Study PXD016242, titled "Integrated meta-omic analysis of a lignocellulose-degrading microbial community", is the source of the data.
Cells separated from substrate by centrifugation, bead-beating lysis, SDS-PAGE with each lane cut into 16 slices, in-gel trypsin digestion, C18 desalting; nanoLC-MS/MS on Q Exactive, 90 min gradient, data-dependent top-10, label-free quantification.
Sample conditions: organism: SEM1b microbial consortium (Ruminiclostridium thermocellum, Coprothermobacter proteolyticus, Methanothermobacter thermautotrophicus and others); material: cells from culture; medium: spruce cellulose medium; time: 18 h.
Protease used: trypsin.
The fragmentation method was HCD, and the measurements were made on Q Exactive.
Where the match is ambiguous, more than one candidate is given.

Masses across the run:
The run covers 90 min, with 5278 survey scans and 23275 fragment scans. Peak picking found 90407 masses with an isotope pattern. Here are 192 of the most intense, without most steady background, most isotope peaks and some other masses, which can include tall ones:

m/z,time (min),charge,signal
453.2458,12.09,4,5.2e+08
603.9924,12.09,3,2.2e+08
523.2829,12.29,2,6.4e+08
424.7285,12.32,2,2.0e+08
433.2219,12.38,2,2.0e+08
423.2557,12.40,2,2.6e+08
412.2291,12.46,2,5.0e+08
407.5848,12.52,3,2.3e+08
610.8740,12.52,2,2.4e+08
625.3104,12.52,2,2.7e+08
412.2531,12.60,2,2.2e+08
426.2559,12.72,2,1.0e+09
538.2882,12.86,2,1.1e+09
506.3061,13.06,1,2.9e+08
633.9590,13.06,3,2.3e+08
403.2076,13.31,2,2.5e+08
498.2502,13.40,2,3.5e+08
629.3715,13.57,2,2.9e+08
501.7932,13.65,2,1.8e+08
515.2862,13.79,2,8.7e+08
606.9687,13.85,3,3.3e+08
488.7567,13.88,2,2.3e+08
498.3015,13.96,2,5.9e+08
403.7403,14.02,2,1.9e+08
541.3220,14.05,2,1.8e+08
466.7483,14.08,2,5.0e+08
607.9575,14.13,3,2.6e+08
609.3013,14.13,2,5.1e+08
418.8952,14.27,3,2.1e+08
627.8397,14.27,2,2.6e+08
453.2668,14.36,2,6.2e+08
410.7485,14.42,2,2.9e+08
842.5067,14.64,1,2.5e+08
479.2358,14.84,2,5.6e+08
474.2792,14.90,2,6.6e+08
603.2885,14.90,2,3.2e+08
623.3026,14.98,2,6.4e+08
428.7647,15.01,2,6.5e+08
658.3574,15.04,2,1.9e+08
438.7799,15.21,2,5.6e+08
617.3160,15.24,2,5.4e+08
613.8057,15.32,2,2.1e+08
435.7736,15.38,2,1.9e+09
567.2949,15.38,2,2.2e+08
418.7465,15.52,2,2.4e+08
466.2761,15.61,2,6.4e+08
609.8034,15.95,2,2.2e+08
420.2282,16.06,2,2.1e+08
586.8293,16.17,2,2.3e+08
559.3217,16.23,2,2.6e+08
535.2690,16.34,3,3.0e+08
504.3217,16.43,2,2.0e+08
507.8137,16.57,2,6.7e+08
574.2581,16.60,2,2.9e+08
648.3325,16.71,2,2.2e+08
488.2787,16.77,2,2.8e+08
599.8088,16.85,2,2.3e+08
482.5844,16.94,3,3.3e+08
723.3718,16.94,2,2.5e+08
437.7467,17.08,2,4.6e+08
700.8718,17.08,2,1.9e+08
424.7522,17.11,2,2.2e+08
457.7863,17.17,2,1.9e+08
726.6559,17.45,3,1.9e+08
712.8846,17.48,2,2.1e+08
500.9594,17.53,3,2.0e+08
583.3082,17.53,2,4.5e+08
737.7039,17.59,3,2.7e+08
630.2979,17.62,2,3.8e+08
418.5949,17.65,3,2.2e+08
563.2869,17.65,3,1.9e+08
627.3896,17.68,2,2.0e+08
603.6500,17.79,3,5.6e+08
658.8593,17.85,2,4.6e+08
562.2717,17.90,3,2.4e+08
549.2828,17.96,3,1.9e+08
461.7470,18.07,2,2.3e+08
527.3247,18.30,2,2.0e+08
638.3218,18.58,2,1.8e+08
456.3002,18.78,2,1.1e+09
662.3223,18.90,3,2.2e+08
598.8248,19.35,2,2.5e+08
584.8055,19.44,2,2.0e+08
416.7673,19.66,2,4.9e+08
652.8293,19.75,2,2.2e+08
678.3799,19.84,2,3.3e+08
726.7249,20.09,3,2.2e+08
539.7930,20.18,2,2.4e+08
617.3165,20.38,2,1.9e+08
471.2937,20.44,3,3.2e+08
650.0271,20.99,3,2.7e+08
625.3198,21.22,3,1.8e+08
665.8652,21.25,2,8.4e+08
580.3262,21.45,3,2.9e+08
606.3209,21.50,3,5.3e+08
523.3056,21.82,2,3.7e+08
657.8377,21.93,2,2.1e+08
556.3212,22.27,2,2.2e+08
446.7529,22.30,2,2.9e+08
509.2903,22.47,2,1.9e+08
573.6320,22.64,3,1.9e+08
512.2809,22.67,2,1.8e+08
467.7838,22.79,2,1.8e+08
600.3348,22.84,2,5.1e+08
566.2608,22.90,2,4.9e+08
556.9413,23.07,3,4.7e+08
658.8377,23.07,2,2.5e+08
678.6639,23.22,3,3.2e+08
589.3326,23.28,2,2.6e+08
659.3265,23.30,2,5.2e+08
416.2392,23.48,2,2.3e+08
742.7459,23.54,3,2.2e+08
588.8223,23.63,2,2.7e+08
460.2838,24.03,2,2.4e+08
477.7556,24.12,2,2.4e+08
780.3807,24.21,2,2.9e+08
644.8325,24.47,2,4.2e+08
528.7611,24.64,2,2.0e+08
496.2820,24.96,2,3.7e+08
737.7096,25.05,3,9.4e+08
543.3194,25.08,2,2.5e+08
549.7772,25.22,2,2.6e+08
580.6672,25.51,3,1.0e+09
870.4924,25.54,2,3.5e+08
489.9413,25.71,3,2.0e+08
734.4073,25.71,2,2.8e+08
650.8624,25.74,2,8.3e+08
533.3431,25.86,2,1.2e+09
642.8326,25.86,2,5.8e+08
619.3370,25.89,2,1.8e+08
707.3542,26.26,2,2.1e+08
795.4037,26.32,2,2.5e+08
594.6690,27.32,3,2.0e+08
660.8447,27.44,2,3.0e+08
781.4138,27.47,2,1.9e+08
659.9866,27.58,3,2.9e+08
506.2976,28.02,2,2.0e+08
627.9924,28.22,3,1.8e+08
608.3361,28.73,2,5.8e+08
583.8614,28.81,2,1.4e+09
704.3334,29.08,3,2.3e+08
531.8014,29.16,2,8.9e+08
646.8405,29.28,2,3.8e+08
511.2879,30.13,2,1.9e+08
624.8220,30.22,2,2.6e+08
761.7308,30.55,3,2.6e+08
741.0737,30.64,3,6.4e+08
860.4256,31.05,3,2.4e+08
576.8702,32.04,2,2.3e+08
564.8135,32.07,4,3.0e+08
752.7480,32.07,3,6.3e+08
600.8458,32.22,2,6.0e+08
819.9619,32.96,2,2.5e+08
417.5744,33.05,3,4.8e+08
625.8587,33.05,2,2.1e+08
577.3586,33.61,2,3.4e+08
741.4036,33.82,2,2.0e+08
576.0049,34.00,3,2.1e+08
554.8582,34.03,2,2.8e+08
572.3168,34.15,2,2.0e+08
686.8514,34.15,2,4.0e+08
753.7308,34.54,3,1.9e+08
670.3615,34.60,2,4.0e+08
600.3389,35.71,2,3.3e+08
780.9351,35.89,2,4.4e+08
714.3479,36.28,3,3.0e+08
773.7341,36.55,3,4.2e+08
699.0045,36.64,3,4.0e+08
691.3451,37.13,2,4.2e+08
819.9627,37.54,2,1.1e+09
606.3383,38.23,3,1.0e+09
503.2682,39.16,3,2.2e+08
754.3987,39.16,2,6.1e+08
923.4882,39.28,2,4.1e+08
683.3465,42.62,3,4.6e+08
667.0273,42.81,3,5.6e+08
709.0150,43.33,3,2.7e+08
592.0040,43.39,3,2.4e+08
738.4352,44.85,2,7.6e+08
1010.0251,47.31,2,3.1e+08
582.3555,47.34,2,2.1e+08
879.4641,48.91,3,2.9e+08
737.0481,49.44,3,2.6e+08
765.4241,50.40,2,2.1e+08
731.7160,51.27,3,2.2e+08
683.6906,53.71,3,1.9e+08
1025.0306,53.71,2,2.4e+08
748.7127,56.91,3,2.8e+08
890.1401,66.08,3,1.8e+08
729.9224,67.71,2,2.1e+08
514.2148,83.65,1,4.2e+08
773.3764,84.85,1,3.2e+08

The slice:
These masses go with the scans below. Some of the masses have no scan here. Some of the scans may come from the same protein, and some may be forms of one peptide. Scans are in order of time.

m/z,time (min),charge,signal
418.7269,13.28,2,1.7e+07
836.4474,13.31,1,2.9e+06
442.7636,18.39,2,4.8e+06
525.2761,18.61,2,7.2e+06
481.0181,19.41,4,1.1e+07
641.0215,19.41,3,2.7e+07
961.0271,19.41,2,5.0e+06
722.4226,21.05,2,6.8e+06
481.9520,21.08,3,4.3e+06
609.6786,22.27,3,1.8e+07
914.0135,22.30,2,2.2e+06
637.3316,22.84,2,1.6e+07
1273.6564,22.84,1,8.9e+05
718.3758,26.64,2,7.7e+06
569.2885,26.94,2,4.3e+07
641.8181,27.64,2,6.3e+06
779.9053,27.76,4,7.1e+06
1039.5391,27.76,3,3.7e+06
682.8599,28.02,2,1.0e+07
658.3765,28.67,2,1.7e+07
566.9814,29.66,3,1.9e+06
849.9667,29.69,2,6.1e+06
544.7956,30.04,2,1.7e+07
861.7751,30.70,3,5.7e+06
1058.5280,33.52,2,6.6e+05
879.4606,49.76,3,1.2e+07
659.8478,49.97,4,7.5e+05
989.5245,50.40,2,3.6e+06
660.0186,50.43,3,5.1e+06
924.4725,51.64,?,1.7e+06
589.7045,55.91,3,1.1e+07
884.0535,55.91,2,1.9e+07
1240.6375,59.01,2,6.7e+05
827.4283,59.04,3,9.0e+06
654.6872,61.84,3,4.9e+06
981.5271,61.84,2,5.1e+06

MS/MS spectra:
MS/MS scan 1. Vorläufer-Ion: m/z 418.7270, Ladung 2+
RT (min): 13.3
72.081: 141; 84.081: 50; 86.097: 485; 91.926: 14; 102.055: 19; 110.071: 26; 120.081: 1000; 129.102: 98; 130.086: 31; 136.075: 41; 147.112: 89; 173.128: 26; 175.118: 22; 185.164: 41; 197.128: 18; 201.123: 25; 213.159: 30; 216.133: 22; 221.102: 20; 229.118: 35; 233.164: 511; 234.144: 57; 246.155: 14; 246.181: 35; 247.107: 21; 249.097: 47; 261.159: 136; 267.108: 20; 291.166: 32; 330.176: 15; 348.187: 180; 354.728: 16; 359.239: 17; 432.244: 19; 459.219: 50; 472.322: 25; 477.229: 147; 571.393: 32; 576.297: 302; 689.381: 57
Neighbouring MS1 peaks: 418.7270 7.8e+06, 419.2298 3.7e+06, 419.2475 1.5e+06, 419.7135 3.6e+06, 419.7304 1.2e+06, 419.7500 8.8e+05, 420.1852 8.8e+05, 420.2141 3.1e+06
Best candidate: FLVEGGSK (0.90)
Labelled peaks:
120.08  Imm-F
233.16  a2
86.10  Imm-L/I
576.30  y6
348.19  y4
477.23  y5
72.08  Imm-V
261.16  b2
129.10  y1-H2O
147.11  y1
234.14  y2
689.38  y7
84.08  Imm-K-NH3
459.22  y5-H2O
185.16  int. LV-CO
229.12  int. VE
291.17  y3
130.09  y1-NH3
213.16  int. LV
201.12  int. VE-CO
216.13  y2-H2O
102.06  Imm-E
330.18  y4-H2O

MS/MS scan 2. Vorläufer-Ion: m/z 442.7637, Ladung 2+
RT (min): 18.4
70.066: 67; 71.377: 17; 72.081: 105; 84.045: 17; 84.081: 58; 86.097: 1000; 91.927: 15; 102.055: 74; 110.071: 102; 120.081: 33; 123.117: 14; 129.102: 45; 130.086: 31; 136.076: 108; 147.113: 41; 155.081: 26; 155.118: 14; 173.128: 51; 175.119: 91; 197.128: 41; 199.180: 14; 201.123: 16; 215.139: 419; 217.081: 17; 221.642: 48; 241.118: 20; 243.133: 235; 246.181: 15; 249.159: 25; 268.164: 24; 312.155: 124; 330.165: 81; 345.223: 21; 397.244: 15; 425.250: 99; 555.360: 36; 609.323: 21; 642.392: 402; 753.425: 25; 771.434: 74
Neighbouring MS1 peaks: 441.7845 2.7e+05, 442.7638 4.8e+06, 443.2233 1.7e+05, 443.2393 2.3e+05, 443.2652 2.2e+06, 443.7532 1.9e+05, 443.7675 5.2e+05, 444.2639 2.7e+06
Best candidate: LESIPGLR (0.99)
Labelled peaks:
86.10  Imm-L/I
215.14  a2
642.39  y6
243.13  b2
312.16  b3-H2O
425.25  y4-NH3
175.12  y1
330.17  b3
102.06  Imm-E
771.43  y7
70.07  Imm-P
173.13  int. SI-CO
221.64  y4²⁺
555.36  y5
155.08  int. PG
753.43  y7-H2O
268.16  int. IPG
345.22  y3
84.05  Imm-E-H2O
217.08  int. ES
201.12  int. SI

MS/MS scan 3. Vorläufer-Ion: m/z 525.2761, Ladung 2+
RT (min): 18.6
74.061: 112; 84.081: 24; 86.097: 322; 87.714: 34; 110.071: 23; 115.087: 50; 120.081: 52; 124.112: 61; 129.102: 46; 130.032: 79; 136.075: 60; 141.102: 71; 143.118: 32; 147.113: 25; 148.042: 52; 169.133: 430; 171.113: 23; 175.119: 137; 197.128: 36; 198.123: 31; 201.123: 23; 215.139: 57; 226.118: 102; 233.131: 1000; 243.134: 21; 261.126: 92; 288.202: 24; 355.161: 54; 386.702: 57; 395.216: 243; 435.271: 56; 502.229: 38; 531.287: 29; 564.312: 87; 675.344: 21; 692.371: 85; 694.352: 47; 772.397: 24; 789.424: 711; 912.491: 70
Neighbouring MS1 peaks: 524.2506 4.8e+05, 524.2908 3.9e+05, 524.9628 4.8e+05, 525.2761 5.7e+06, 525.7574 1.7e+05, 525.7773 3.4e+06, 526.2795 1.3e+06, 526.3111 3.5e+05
Best candidate: M[+15.9949]LPQEFIR (0.99)
Labelled peaks:
233.13  a2
789.42  y6
86.10  Imm-L/I
395.22  y6²⁺
175.12  y1
226.12  int. PQ
261.13  b2
564.31  y4
692.37  y5
386.70  y6-NH3²⁺
435.27  y3
355.16  int. PQE
120.08  Imm-F
502.23  int. PQEF
197.13  b2-CH4SO
198.12  int. PQ-CO
288.20  y2
772.40  y6-NH3
675.34  y5-NH3

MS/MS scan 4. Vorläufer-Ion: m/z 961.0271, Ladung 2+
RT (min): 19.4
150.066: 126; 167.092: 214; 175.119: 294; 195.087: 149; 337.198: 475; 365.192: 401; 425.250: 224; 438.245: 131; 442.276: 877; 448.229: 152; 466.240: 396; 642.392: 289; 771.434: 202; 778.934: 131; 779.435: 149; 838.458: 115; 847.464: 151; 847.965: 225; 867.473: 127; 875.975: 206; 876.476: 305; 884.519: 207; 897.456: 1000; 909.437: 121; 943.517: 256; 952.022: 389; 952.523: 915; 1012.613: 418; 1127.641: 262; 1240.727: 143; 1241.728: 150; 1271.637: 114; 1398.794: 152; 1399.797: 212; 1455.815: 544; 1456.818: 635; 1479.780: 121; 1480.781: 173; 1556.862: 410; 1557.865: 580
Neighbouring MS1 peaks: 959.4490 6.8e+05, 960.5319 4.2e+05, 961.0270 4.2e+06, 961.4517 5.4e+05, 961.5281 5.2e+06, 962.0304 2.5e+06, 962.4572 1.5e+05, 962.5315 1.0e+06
Relative to scan 2, the neutral mass is about 1036.53 Da heavier. Recurring here: that scan's y1, y6 and y7.
Best candidate: GLGHTGGTIDKLESIPGLR (0.99)
Labelled peaks:
442.28  y4
1456.82  y14 isotope
1557.87  y15 isotope
1455.82  y14
337.20  a4
1012.61  y9
1556.86  y15
365.19  b4
466.24  b5
952.02  prec-H2O²⁺
876.48  y17²⁺ isotope
175.12  y1
642.39  y6
1127.64  y10
847.97  y16²⁺ isotope
425.25  y4-NH3
167.09  int. GH-CO
1399.80  y13 isotope
884.52  y8
875.98  y17²⁺
771.43  y7
1480.78  b15 isotope
448.23  b5-H2O
1398.79  y13
847.46  y16²⁺
1241.73  y11 isotope
779.44  y15²⁺ isotope
195.09  int. GH
1240.73  y11
778.93  y15²⁺
438.25  a5
1479.78  b15
909.44  b10
838.46  y16-H2O²⁺

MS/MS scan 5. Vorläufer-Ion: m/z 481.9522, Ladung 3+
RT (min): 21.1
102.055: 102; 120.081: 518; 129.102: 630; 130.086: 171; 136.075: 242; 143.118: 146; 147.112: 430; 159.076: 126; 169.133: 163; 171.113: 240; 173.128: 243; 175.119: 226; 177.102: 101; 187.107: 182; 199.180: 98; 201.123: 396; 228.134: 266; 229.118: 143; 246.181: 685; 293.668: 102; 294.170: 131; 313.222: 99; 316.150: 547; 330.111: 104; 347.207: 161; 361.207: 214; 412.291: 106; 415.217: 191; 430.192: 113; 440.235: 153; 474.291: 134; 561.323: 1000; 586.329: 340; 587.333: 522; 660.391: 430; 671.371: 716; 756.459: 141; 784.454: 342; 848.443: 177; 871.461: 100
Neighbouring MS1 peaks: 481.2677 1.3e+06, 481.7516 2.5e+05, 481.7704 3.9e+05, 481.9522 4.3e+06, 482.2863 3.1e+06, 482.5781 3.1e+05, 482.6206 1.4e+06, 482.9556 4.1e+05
Best candidate: KIAVGSDLVSLDVK (0.99)
Labelled peaks:
561.32  y5
671.37  b7
246.18  y2
129.10  y1-H2O
316.15  int. SDL
147.11  y1
660.39  y6
201.12  int. SL
784.45  b8
228.13  int. AVG
173.13  int. SL-CO
171.11  int. AV
361.21  y3
415.22  int. SDLV
187.11  int. VS
130.09  y1-NH3
143.12  int. AV-CO
229.12  int. DL
756.46  a8
474.29  y4
412.29  b4
313.22  b3

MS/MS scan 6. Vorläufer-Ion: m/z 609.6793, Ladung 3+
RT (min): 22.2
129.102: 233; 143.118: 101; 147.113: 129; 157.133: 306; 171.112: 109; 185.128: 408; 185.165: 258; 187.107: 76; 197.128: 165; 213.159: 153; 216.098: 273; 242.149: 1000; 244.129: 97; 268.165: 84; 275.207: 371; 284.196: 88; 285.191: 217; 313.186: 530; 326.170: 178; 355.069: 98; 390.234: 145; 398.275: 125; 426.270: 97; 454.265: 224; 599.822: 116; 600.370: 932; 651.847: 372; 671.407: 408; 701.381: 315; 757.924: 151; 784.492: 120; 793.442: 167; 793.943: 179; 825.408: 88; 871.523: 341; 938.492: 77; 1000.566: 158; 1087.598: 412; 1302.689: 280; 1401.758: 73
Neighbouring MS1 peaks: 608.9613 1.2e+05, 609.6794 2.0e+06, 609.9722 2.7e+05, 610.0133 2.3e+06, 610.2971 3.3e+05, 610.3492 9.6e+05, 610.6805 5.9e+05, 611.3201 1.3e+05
Best candidate: AGLAIVSQSESLAPLDKK (0.99)
Labelled peaks:
242.15  b3
600.37  y5
313.19  b4
1087.60  y10
185.13  int. LA
671.41  y6
651.85  y12²⁺
275.21  y2
871.52  y8
701.38  y13²⁺
157.13  int. LA-CO
1302.69  y12
216.10  int. SQ
185.17  int. IV-CO
129.10  y1-H2O
454.27  int. PLDK
285.19  a4
793.94  y15²⁺ isotope
326.17  int. PLD
793.44  y15²⁺
1000.57  y9
213.16  int. IV
757.92  y14²⁺
390.23  y3
147.11  y1
398.28  a5
784.49  y7
599.82  y11-NH3²⁺
171.11  int. GL
143.12  int. GL-CO
244.13  int. DK
426.27  b5
284.20  int. AIV
938.49  b10-H2O
187.11  y3-NH3²⁺
1401.76  y13

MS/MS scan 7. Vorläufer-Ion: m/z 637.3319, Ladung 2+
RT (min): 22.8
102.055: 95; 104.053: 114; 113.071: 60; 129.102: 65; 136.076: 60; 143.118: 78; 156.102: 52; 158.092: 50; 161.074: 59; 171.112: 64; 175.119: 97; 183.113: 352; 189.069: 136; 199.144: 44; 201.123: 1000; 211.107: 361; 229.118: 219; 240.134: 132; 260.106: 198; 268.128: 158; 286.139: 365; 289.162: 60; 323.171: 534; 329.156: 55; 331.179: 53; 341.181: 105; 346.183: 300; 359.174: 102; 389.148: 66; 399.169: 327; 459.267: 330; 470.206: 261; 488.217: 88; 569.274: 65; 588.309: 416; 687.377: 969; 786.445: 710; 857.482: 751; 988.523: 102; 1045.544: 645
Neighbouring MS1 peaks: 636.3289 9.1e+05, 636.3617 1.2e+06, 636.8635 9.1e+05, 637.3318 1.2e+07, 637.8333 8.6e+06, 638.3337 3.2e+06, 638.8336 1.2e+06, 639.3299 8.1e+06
Best candidate: EVGMAVVELGGGR (0.99)
Labelled peaks:
201.12  a2
687.38  y7
857.48  y9
786.45  y8
1045.54  y11
588.31  y6
286.14  b3
211.11  b2-H2O
459.27  y5
399.17  b4-H2O
346.18  y4
470.21  b5-H2O
229.12  b2
260.11  int. GMA
268.13  b3-H2O
189.07  int. GM
104.05  Imm-M
988.52  y10
359.17  int. VGMA
175.12  y1
102.06  a1
488.22  b5
143.12  int. AV-CO
569.27  b6-H2O
171.11  int. AV
289.16  y3
161.07  int. GM-CO
329.16  y4-NH3
158.09  y1-NH3
199.14  int. VV

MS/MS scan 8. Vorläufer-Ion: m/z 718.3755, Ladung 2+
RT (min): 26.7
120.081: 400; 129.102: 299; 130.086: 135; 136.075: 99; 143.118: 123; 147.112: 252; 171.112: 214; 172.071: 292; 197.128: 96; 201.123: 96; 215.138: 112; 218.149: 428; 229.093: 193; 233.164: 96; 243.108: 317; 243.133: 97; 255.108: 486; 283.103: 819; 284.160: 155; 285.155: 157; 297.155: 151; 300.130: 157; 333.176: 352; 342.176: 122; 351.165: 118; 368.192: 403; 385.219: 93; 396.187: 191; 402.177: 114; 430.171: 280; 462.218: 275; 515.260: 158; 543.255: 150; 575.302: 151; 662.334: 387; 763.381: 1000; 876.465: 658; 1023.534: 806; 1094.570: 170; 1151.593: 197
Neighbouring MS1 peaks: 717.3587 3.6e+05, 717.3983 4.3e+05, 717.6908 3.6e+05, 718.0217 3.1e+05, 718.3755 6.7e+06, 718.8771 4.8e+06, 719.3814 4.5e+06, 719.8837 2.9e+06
Best candidate: LGNGAFITSLEDAK (0.99)
Labelled peaks:
763.38  y7
1023.53  y9
876.47  y8
218.15  y2
120.08  Imm-F
662.33  y6
333.18  y3
243.11  int. NGA
129.10  y1-H2O
172.07  int. GN
462.22  y4
147.11  y1
171.11  b2
1151.59  y11
229.09  int. GNG
396.19  b5-NH3
1094.57  y10
285.16  b3
300.13  int. GNGA
575.30  y5
543.26  b6-NH3
130.09  y1-NH3
143.12  a2
342.18  b4
215.14  int. IT
243.13  int. LE
197.13  int. IT-H2O
201.12  y2-NH3

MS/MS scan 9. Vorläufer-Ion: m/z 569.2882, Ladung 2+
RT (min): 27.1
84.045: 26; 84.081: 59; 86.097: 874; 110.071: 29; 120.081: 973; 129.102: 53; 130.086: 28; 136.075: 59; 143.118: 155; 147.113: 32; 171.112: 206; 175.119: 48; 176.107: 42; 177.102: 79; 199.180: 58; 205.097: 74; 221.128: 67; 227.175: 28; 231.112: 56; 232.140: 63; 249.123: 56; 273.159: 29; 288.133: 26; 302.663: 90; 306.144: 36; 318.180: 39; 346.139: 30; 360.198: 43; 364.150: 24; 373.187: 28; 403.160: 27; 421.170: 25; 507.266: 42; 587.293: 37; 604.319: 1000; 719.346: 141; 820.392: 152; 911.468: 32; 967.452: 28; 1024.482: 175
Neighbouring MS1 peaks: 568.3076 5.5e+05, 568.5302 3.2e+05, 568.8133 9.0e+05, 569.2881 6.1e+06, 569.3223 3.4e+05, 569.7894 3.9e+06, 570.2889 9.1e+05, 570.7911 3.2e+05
Best candidate: no reliable match

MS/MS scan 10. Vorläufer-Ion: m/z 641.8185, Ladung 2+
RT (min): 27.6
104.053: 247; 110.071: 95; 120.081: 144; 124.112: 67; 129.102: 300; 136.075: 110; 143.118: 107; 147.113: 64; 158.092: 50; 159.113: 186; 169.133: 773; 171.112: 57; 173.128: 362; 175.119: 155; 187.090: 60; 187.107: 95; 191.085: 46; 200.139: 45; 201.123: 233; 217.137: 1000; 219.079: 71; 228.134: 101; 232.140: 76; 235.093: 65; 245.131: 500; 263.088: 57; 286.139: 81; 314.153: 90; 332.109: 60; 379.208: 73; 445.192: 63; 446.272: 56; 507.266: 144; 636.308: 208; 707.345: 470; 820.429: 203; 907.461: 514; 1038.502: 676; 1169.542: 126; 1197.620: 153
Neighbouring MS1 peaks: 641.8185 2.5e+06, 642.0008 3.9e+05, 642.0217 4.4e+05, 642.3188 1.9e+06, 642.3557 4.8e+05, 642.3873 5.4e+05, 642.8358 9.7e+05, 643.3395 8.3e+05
Best candidate: IMMSLAEQFGR (0.99)
Labelled peaks:
217.14  a2
1038.50  y9
907.46  y8
245.13  b2
707.35  y6
173.13  int. SL-CO
104.05  Imm-M
201.12  int. SL
636.31  y5
820.43  y7
175.12  y1
507.27  y4
120.08  Imm-F
1169.54  y10
232.14  y2
379.21  y3
219.08  int. MS
235.09  int. MM-CO
445.19  b4-H2O
263.09  int. MM
158.09  y1-NH3
191.09  int. MS-CO

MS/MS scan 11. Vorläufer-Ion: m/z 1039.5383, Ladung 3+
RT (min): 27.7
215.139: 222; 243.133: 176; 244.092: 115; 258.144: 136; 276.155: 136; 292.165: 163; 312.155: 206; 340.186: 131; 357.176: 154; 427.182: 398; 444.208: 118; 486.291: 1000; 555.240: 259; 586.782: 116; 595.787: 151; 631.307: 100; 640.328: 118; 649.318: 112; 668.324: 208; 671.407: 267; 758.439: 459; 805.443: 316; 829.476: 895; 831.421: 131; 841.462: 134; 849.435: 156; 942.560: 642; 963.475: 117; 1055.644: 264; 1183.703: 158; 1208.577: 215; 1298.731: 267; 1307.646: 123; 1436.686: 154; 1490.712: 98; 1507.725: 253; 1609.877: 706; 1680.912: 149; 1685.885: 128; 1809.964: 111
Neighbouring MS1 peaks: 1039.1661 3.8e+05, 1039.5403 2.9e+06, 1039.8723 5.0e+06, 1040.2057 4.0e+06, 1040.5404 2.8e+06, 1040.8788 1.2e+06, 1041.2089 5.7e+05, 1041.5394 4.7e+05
Best candidate: ELYKDTVNSTGVEAPDVDQLIASGKPLEK (0.99)
Labelled peaks:
486.29  y4
829.48  y8
1609.88  y15
942.56  y9
758.44  y7
427.18  int. PDVD
805.44  y15²⁺
1298.73  y12
671.41  y6
1055.64  y10
555.24  int. PDVDQ
1507.73  b14
215.14  a2
1208.58  b11
668.32  int. PDVDQL
312.16  int. PDV
243.13  b2
292.17  int. YK
1183.70  y11
849.44  b7
1436.69  b13
357.18  int. DQL
595.79  b11-H2O²⁺
1680.91  y16
258.14  y2-H2O
276.16  y2
340.19  int. PLE
831.42  b7-H2O
1307.65  b12
963.48  b8
244.09  int. DQ
649.32  b5
1809.96  y17
631.31  b5-H2O

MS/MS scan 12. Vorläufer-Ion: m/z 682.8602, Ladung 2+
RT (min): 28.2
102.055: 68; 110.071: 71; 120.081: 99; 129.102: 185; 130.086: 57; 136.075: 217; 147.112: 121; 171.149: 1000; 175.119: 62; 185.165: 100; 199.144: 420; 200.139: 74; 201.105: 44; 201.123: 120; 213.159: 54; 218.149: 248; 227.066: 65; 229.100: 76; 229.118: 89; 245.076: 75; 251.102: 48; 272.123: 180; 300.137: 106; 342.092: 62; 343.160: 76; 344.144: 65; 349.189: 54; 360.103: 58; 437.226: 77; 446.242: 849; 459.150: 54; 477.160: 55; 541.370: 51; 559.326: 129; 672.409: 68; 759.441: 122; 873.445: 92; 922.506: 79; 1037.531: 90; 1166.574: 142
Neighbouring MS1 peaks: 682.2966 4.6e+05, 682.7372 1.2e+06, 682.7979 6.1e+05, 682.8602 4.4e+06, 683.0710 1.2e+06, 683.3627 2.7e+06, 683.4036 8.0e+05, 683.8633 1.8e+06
Best candidate: VVEDYSLLPMAK (0.99)
Labelled peaks:
171.15  a2
446.24  y4
199.14  b2
218.15  y2
136.08  Imm-Y
129.10  y1-H2O
1166.57  y10
559.33  y5
759.44  y7
147.11  y1
201.12  y2-NH3
300.14  int. PMA
1037.53  y9
229.12  int. VE
922.51  y8
229.10  int. PM
245.08  int. ED
200.14  y2-H2O
672.41  y6
102.06  Imm-E
344.14  int. VED
227.07  int. ED-H2O
130.09  y1-NH3
349.19  y3
251.10  int. YS
201.11  int. PM-CO

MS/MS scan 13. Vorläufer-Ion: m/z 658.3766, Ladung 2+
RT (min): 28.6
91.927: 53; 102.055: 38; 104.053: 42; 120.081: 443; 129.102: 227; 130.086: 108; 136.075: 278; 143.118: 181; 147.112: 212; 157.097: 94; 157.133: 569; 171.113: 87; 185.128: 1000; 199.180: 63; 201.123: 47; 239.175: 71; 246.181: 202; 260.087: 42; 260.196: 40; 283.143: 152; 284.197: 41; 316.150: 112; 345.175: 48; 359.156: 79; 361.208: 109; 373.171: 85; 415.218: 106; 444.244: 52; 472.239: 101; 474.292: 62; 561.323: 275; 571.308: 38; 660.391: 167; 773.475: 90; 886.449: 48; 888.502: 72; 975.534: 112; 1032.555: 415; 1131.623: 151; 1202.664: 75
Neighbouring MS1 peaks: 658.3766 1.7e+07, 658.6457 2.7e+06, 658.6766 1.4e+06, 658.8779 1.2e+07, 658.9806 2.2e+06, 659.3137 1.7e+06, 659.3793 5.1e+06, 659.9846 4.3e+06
Against scan 5, the neutral mass is about 128.10 Da lighter. The peaks in common include that scan's y1, y2, y3, y4, y5 and y6. Moved by the same mass: that scan's b3 to 185.13 (b2 here), b4 to 284.20 (b3 here).
Best candidate: IAVGSDLVSLDVK (0.99)
Labelled peaks:
185.13  b2
157.13  a2
1032.56  y10
561.32  y5
129.10  y1-H2O
147.11  y1
246.18  y2
143.12  int. AV-CO
660.39  y6
1131.62  y11
975.53  y9
316.15  int. SDL
361.21  y3
130.09  y1-NH3
415.22  int. SDLV
157.10  int. VG
773.48  y7
171.11  int. AV
373.17  int. GSDL
359.16  int. VGSD
1202.66  y12
888.50  y8
474.29  y4
201.12  int. SL
260.09  int. GSD
284.20  b3

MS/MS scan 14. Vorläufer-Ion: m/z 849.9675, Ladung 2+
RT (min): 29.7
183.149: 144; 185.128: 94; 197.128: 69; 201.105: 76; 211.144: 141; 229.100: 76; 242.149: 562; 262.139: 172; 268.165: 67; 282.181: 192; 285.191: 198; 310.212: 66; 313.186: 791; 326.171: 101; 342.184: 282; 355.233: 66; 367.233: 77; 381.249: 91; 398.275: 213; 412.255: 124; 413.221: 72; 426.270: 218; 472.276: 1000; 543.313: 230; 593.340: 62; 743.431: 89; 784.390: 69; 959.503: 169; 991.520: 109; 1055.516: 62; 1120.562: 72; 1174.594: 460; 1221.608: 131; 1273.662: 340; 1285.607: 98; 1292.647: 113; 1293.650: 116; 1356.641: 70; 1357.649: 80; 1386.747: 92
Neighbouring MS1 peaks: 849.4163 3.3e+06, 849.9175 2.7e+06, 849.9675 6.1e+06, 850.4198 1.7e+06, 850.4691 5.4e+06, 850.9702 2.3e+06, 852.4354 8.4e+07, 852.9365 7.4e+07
Against scan 6, this peptide measures about 128.10 Da lighter. The peaks in common include scan 6's b3, b4 and b5. Moved by the same mass: scan 6's y3 to 262.14 (y2 here), y5 to 472.28 (y4 here), y6 to 543.31 (y5 here), y8 to 743.43 (y7 here), y10 to 959.50 (y9 here).
Best candidate: AGLAIVSQSESLAPLDK (0.99)
Labelled peaks:
472.28  y4
313.19  b4
242.15  b3
1174.59  y11
1273.66  y12
543.31  y5
426.27  b5
398.28  a5
285.19  a4
282.18  int. LAP
262.14  y2
959.50  y9
183.15  int. PL-CO
211.14  int. PL
326.17  int. PLD
185.13  int. LA
1386.75  y13
743.43  y7
355.23  int. GLAI
Apparently also in the isolation window: MPLATESEM[+15.9949]VATVFR (2+), giving b2 229.10, b3 342.18, b4 413.22, y5 593.34, y9 1055.52, y11 1285.61, y12 1356.64

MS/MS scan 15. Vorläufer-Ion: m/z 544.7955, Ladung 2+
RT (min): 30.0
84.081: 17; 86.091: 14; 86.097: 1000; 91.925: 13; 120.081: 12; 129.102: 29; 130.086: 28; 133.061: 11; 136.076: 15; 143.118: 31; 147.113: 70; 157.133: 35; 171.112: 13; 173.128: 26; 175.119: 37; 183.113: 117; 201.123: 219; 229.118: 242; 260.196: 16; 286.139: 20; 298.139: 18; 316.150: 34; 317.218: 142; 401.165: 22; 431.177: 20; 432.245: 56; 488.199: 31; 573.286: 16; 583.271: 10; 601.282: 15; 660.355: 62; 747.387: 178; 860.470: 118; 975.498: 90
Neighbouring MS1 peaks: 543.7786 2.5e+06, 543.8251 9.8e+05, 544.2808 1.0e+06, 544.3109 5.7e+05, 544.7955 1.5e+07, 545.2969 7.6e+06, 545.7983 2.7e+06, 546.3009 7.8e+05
Best candidate: LDLSDIDGIK (0.99)
Labelled peaks:
86.10  Imm-L/I
229.12  b2
201.12  a2
747.39  y7
317.22  y3
860.47  y8
975.50  y9
147.11  y1
660.36  y6
432.25  y4
316.15  int. DLS
143.12  int. GI-CO
129.10  y1-H2O
130.09  y1-NH3
401.17  int. DIDG
431.18  int. DLSD
286.14  int. IDG
298.14  int. DLS-H2O
84.08  Imm-K-NH3
260.20  y2
171.11  int. GI

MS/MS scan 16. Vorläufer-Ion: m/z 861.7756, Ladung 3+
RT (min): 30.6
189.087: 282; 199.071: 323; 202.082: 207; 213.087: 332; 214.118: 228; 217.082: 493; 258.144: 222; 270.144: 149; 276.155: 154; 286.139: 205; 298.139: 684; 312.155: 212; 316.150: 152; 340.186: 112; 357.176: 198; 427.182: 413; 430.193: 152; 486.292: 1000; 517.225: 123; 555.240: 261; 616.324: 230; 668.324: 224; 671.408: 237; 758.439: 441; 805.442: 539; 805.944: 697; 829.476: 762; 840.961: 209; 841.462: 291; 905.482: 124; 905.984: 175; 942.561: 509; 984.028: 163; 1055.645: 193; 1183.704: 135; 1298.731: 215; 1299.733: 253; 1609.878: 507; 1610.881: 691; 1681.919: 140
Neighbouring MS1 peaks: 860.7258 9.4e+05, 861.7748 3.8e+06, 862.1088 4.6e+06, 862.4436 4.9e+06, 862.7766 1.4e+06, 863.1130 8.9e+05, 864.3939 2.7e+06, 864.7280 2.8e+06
Relative to scan 11, this peptide measures about 533.29 Da lighter. Recurring here: that scan's y7, y8, y9, y10, y11, y12, y15 and y15²⁺. Moved by the same mass: scan 11's b7 to 316.15 (b3 here), b8 to 430.19 (b4 here).
Best candidate: DTVNSTGVEAPDVDQLIASGKPLEK (0.99)
Labelled peaks:
486.29  y4
829.48  y8
805.94  y15²⁺ isotope
1610.88  y15 isotope
298.14  b3-H2O
805.44  y15²⁺
942.56  y9
1609.88  y15
217.08  b2
758.44  y7
427.18  int. PDVD
213.09  int. PD
199.07  b2-H2O
841.46  y16²⁺ isotope
189.09  a2
555.24  int. PDVDQ
1299.73  y12 isotope
671.41  y6
214.12  int. VN
668.32  int. PDVDQL
258.14  y2-H2O
1298.73  y12
312.16  int. PDV
840.96  y16²⁺
202.08  int. NS
286.14  int. GVE
357.18  int. DQL
1055.65  y10
905.98  y17²⁺ isotope
276.16  y2
430.19  b4
316.15  b3
1183.70  y11
905.48  y17²⁺
517.23  b5
340.19  int. PLE

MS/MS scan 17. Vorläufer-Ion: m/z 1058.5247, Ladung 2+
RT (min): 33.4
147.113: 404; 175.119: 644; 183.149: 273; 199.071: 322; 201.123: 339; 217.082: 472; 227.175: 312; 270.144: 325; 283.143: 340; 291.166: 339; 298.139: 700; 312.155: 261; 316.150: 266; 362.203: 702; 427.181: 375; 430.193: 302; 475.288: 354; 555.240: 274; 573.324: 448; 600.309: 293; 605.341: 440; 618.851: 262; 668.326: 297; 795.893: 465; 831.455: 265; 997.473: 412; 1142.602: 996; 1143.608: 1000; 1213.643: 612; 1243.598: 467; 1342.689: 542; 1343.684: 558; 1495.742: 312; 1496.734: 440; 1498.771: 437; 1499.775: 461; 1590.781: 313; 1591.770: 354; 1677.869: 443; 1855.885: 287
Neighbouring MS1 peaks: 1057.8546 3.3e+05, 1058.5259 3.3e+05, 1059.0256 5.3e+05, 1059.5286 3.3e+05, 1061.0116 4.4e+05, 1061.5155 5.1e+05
Compared with scan 16, the neutral mass is about 467.27 Da lighter. Recurring here: scan 16's b2, b3 and b4. Shifted by that mass: scan 16's y7 to 291.17 (y3 here), y8 to 362.20 (y4 here), y9 to 475.29 (y5 here), y12 to 831.46 (y8 here), y15 to 1142.60 (y11 here).
Best candidate: DTVNSTGVEAPDVDQLIASGK (0.99)
Labelled peaks:
1143.61  y11 isotope
1142.60  y11
362.20  y4
298.14  b3-H2O
1213.64  y12
1343.68  y13 isotope
1342.69  y13
217.08  b2
1499.78  y15 isotope
1498.77  y15
147.11  y1
427.18  int. PDVD
475.29  y5
291.17  y3
199.07  b2-H2O
430.19  b4
668.33  int. PDVDQL
555.24  int. PDVDQ
316.15  b3
831.46  y8
312.16  int. PDV

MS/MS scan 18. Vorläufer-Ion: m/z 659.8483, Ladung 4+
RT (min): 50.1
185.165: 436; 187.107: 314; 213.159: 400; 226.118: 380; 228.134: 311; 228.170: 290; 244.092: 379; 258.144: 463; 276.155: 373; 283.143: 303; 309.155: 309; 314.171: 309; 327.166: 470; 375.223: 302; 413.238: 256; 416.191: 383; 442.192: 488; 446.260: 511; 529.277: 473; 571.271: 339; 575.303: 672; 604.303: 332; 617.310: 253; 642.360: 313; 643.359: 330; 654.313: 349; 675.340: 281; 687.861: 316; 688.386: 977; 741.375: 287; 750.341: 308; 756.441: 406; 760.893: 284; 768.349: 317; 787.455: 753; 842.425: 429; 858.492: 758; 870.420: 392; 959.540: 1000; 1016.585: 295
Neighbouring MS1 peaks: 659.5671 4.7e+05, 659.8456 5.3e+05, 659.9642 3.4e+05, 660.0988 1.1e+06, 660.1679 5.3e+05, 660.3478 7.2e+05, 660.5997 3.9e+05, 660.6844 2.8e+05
Best candidate: VDAGDIVALVYFNNENTLNSALKR (0.60); else anything else (0.40)
Labelled peaks:
258.14  a3
842.43  y14²⁺
571.27  b6
187.11  a2
1016.59  y9
741.38  b8
760.89  y13²⁺

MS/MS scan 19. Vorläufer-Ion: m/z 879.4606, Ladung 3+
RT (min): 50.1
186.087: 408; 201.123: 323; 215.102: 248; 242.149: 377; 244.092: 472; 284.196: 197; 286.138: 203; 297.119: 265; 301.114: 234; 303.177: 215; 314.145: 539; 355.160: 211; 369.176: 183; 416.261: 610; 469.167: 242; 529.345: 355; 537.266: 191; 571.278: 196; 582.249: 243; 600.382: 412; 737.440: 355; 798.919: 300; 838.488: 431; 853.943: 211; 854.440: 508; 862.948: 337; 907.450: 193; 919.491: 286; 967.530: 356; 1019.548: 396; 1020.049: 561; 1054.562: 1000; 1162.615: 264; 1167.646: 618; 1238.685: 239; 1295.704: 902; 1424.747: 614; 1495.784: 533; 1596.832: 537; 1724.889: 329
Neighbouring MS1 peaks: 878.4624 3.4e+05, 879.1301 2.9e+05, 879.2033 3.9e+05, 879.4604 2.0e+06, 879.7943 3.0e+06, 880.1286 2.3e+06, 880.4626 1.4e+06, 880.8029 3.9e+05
Best candidate: VDAGDIVALVYFNNENTLNSALKR (0.60); else anything else (0.40)
Labelled peaks:
215.10  b2
286.14  b3
571.28  b6

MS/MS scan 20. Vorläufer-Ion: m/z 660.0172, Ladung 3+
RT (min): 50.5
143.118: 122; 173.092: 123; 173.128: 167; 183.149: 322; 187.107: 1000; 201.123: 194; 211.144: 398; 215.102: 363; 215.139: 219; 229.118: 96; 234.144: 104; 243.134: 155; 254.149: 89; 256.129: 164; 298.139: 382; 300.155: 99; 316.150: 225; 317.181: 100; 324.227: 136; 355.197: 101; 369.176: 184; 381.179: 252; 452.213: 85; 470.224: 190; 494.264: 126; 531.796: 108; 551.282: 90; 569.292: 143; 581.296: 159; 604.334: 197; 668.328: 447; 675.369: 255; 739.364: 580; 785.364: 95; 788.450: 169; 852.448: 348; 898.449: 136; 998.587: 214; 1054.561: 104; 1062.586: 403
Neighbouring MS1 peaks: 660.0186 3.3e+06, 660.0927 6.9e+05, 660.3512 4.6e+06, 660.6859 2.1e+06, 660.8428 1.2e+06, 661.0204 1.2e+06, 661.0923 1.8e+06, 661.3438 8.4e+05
Best candidate: DVTATVESLPLIASSIM[+15.9949]SK (0.99)
Labelled peaks:
187.11  a2
739.36  y7
668.33  y6
1062.59  y10
211.14  int. LP
298.14  b3-H2O
215.10  b2
852.45  y8
183.15  int. LP-CO
675.37  y7-CH4SO
381.18  y3
316.15  b3
998.59  y10-CH4SO
604.33  y6-CH4SO
201.12  int. VT
470.22  b5-H2O
369.18  b4-H2O
788.45  y8-CH4SO
173.13  int. VT-CO
581.30  y5
569.29  b6-H2O
324.23  int. LPL
898.45  b9-H2O
494.26  y4
173.09  int. TA
531.80  y10²⁺
234.14  y2
317.18  y3-CH4SO
229.12  int. VE
785.36  b8-H2O

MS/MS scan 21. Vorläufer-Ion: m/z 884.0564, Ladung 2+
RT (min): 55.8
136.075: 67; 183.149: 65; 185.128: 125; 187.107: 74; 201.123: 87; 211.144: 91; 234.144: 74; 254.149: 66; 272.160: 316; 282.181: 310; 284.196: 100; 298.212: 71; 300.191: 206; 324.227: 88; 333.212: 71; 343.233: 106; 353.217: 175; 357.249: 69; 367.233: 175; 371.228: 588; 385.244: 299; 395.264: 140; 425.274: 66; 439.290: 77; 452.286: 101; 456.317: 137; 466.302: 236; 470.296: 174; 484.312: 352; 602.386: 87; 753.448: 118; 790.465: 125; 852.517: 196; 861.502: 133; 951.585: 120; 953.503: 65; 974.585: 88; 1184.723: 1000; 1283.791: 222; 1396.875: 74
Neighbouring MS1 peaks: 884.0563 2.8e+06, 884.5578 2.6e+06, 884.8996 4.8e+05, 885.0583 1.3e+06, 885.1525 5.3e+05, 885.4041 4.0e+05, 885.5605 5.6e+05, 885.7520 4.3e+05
Best candidate: VSLAIVPLLASTGLVVSK (0.99)
Labelled peaks:
1184.72  y12
371.23  b4
484.31  b5
272.16  int. SLA
282.18  b3-H2O
385.24  int. SLAI
466.30  b5-H2O
1283.79  y13
300.19  b3
353.22  b4-H2O
395.26  int. PLLA
456.32  a5
861.50  y9
185.13  int. LA
790.47  y8
343.23  a4
284.20  int. AIV
211.14  int. PL
324.23  int. PLL
974.59  y10
201.12  int. SL
602.39  y6
234.14  y2
1396.88  y14
187.11  b2
333.21  y3
298.21  int. LAI
254.15  int. SLA-H2O
183.15  int. PL-CO

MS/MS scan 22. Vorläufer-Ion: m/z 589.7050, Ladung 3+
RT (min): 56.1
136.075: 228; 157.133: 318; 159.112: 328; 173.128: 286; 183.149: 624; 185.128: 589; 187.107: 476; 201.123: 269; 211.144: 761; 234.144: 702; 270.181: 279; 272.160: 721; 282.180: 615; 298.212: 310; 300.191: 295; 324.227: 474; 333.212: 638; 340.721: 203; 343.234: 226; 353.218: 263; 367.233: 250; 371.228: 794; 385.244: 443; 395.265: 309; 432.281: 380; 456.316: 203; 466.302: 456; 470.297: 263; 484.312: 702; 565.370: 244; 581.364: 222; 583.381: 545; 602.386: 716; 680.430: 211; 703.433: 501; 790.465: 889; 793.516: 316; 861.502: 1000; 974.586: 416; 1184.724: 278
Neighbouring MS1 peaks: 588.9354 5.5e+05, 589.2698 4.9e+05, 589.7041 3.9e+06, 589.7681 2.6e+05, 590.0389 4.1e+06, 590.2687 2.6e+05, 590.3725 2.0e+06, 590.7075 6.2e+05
Same neutral mass as scan 21, at another charge and at about the same time. Recurring here: scan 21's b5, y2, y3, y6, y8, y9, y10 and y12.
Best candidate: VSLAIVPLLASTGLVVSK (0.99)
Labelled peaks:
861.50  y9
790.47  y8
371.23  b4
211.14  int. PL
272.16  int. SLA
602.39  y6
484.31  b5
234.14  y2
333.21  y3
183.15  int. PL-CO
282.18  b3-H2O
185.13  int. LA
583.38  b6
703.43  y7
187.11  b2
324.23  int. PLL
466.30  b5-H2O
385.24  int. SLAI
974.59  y10
432.28  y4
159.11  a2
157.13  int. LA-CO
793.52  b8
298.21  int. LAI
395.27  int. PLLA
300.19  b3
173.13  int. SL-CO
270.18  int. GLV
1184.72  y12
201.12  int. SL
353.22  b4-H2O
565.37  b6-H2O
343.23  a4
680.43  b7
456.32  a5

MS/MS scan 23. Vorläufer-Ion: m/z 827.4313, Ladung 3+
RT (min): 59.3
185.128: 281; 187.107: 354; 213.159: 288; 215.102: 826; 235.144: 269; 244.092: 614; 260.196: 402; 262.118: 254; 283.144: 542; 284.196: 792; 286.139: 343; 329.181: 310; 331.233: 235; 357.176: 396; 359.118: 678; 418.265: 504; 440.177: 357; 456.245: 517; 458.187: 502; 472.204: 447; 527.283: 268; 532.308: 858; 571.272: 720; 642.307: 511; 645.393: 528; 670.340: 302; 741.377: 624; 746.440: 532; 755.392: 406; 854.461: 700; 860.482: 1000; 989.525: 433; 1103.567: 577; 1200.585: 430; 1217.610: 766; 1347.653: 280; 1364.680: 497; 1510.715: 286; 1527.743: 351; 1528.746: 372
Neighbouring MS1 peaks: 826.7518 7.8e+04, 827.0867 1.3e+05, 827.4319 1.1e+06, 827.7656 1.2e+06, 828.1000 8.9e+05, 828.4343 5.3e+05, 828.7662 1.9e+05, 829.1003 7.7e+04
Best candidate: VDAGDIVALVYFNNENTLNSALK (0.99)
Labelled peaks:
860.48  y8
532.31  y5
215.10  b2
284.20  int. IVA
1217.61  y11
571.27  b6
854.46  b9
359.12  int. DAGD
741.38  b8
244.09  int. NE
1103.57  y10
746.44  y7
645.39  y6
418.27  y4
458.19  b5
1364.68  y12
989.53  y9
1200.59  y11-NH3
260.20  y2
357.18  int. AGDI
1528.75  y13 isotope
440.18  b5-H2O
187.11  a2
1527.74  y13
286.14  b3
329.18  int. NTL
670.34  b7
213.16  int. IV
1510.72  y13-NH3
185.13  int. AL
1347.65  y12-NH3
262.12  int. FN
331.23  y3

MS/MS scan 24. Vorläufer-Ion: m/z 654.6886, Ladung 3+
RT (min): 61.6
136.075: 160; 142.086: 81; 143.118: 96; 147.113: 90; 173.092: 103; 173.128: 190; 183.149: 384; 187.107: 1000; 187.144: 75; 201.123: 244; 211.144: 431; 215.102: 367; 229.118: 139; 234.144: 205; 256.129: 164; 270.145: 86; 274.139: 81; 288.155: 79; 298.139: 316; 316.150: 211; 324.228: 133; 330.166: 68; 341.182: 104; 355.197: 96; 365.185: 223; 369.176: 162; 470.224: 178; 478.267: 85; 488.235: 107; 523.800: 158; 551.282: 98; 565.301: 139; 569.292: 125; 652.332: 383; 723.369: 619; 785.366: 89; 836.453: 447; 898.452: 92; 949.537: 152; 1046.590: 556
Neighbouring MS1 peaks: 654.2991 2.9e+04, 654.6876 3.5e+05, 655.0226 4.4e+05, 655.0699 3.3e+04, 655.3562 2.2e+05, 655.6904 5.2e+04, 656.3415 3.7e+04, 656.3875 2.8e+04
Relative to scan 20, this peptide measures about 15.99 Da lighter. Shared peaks include scan 20's b2, b3 and y2. Shifted by that mass: scan 20's y3 to 365.19, y4 to 478.27, y5 to 565.30, y6 to 652.33, y7 to 723.37.
Best candidate: DVTATVESLPLIASSIMSK (0.99)
Labelled peaks:
187.11  a2
723.37  y7
1046.59  y10
836.45  y8
211.14  int. LP
183.15  int. LP-CO
652.33  y6
215.10  b2
298.14  b3-H2O
201.12  int. VT
365.19  y3
316.15  b3
234.14  y2
173.13  int. VT-CO
470.22  b5-H2O
256.13  int. TAT-H2O
369.18  b4-H2O
523.80  y10²⁺
949.54  y9
229.12  int. VE
565.30  y5
324.23  int. LPL
569.29  b6-H2O
488.24  b5
173.09  int. TA
898.45  b9-H2O
147.11  y1
785.37  b8-H2O
478.27  y4
274.14  int. TAT
288.16  a3
330.17  int. TVE

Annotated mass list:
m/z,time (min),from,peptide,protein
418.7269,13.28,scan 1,FLVEGGSK,pdp
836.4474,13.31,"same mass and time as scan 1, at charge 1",FLVEGGSK,pdp
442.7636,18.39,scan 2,LESIPGLR,pdp
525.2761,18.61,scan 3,M[+15.9949]LPQEFIR,pdp
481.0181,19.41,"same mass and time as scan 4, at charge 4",GLGHTGGTIDKLESIPGLR,pdp
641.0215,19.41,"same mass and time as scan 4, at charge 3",GLGHTGGTIDKLESIPGLR,pdp
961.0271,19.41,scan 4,GLGHTGGTIDKLESIPGLR,pdp
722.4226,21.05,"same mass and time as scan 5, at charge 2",KIAVGSDLVSLDVK,pdp
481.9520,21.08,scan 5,KIAVGSDLVSLDVK,pdp
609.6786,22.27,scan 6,AGLAIVSQSESLAPLDKK,pdp
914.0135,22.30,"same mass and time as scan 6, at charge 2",AGLAIVSQSESLAPLDKK,pdp
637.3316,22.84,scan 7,EVGMAVVELGGGR,pdp
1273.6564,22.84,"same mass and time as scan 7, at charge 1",EVGMAVVELGGGR,pdp
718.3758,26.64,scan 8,LGNGAFITSLEDAK,pdp
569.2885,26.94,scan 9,no label,-
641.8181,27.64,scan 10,IMMSLAEQFGR,pdp
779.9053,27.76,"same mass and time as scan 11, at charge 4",ELYKDTVNSTGVEAPDVDQLIASGKPLEK,pdp
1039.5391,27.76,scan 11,ELYKDTVNSTGVEAPDVDQLIASGKPLEK,pdp
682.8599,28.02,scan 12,VVEDYSLLPMAK,pdp
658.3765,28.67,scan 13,IAVGSDLVSLDVK,pdp
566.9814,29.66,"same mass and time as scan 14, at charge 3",AGLAIVSQSESLAPLDK,pdp
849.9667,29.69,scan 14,AGLAIVSQSESLAPLDK,pdp
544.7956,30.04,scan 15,LDLSDIDGIK,pdp
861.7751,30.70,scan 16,DTVNSTGVEAPDVDQLIASGKPLEK,pdp
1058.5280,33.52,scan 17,DTVNSTGVEAPDVDQLIASGK,pdp
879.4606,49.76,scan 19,VDAGDIVALVYFNNENTLNSALKR (uncertain),"pdp, if the peptide is right"
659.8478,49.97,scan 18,VDAGDIVALVYFNNENTLNSALKR (uncertain),"pdp, if the peptide is right"
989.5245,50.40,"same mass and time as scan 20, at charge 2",DVTATVESLPLIASSIM[+15.9949]SK,pdp
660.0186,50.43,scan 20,DVTATVESLPLIASSIM[+15.9949]SK,pdp
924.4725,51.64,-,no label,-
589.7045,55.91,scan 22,VSLAIVPLLASTGLVVSK,pdp
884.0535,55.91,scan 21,VSLAIVPLLASTGLVVSK,pdp
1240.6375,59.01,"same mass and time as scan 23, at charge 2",VDAGDIVALVYFNNENTLNSALK,pdp
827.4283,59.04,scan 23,VDAGDIVALVYFNNENTLNSALK,pdp
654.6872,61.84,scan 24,DVTATVESLPLIASSIMSK,pdp
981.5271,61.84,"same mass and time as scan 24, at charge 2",DVTATVESLPLIASSIMSK,pdp

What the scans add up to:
- Scans 1, 2, 3, 4, 5, 6, 7, 8, 10, 11, 12, 13, 14, 15, 16, 17, 20, 21, 22, 23 and 24: 19 peptides of thymidine phosphorylase (pdp, B5Y8P2, Coprothermobacter proteolyticus). These scans cover residues 1-8, 69-78, 91-108, 113-131, 146-163, 169-215, 220-230, 274-302, 316-327, 347-359 and 374-404 of its 429 residues. Scans 18 and 19 may belong here too.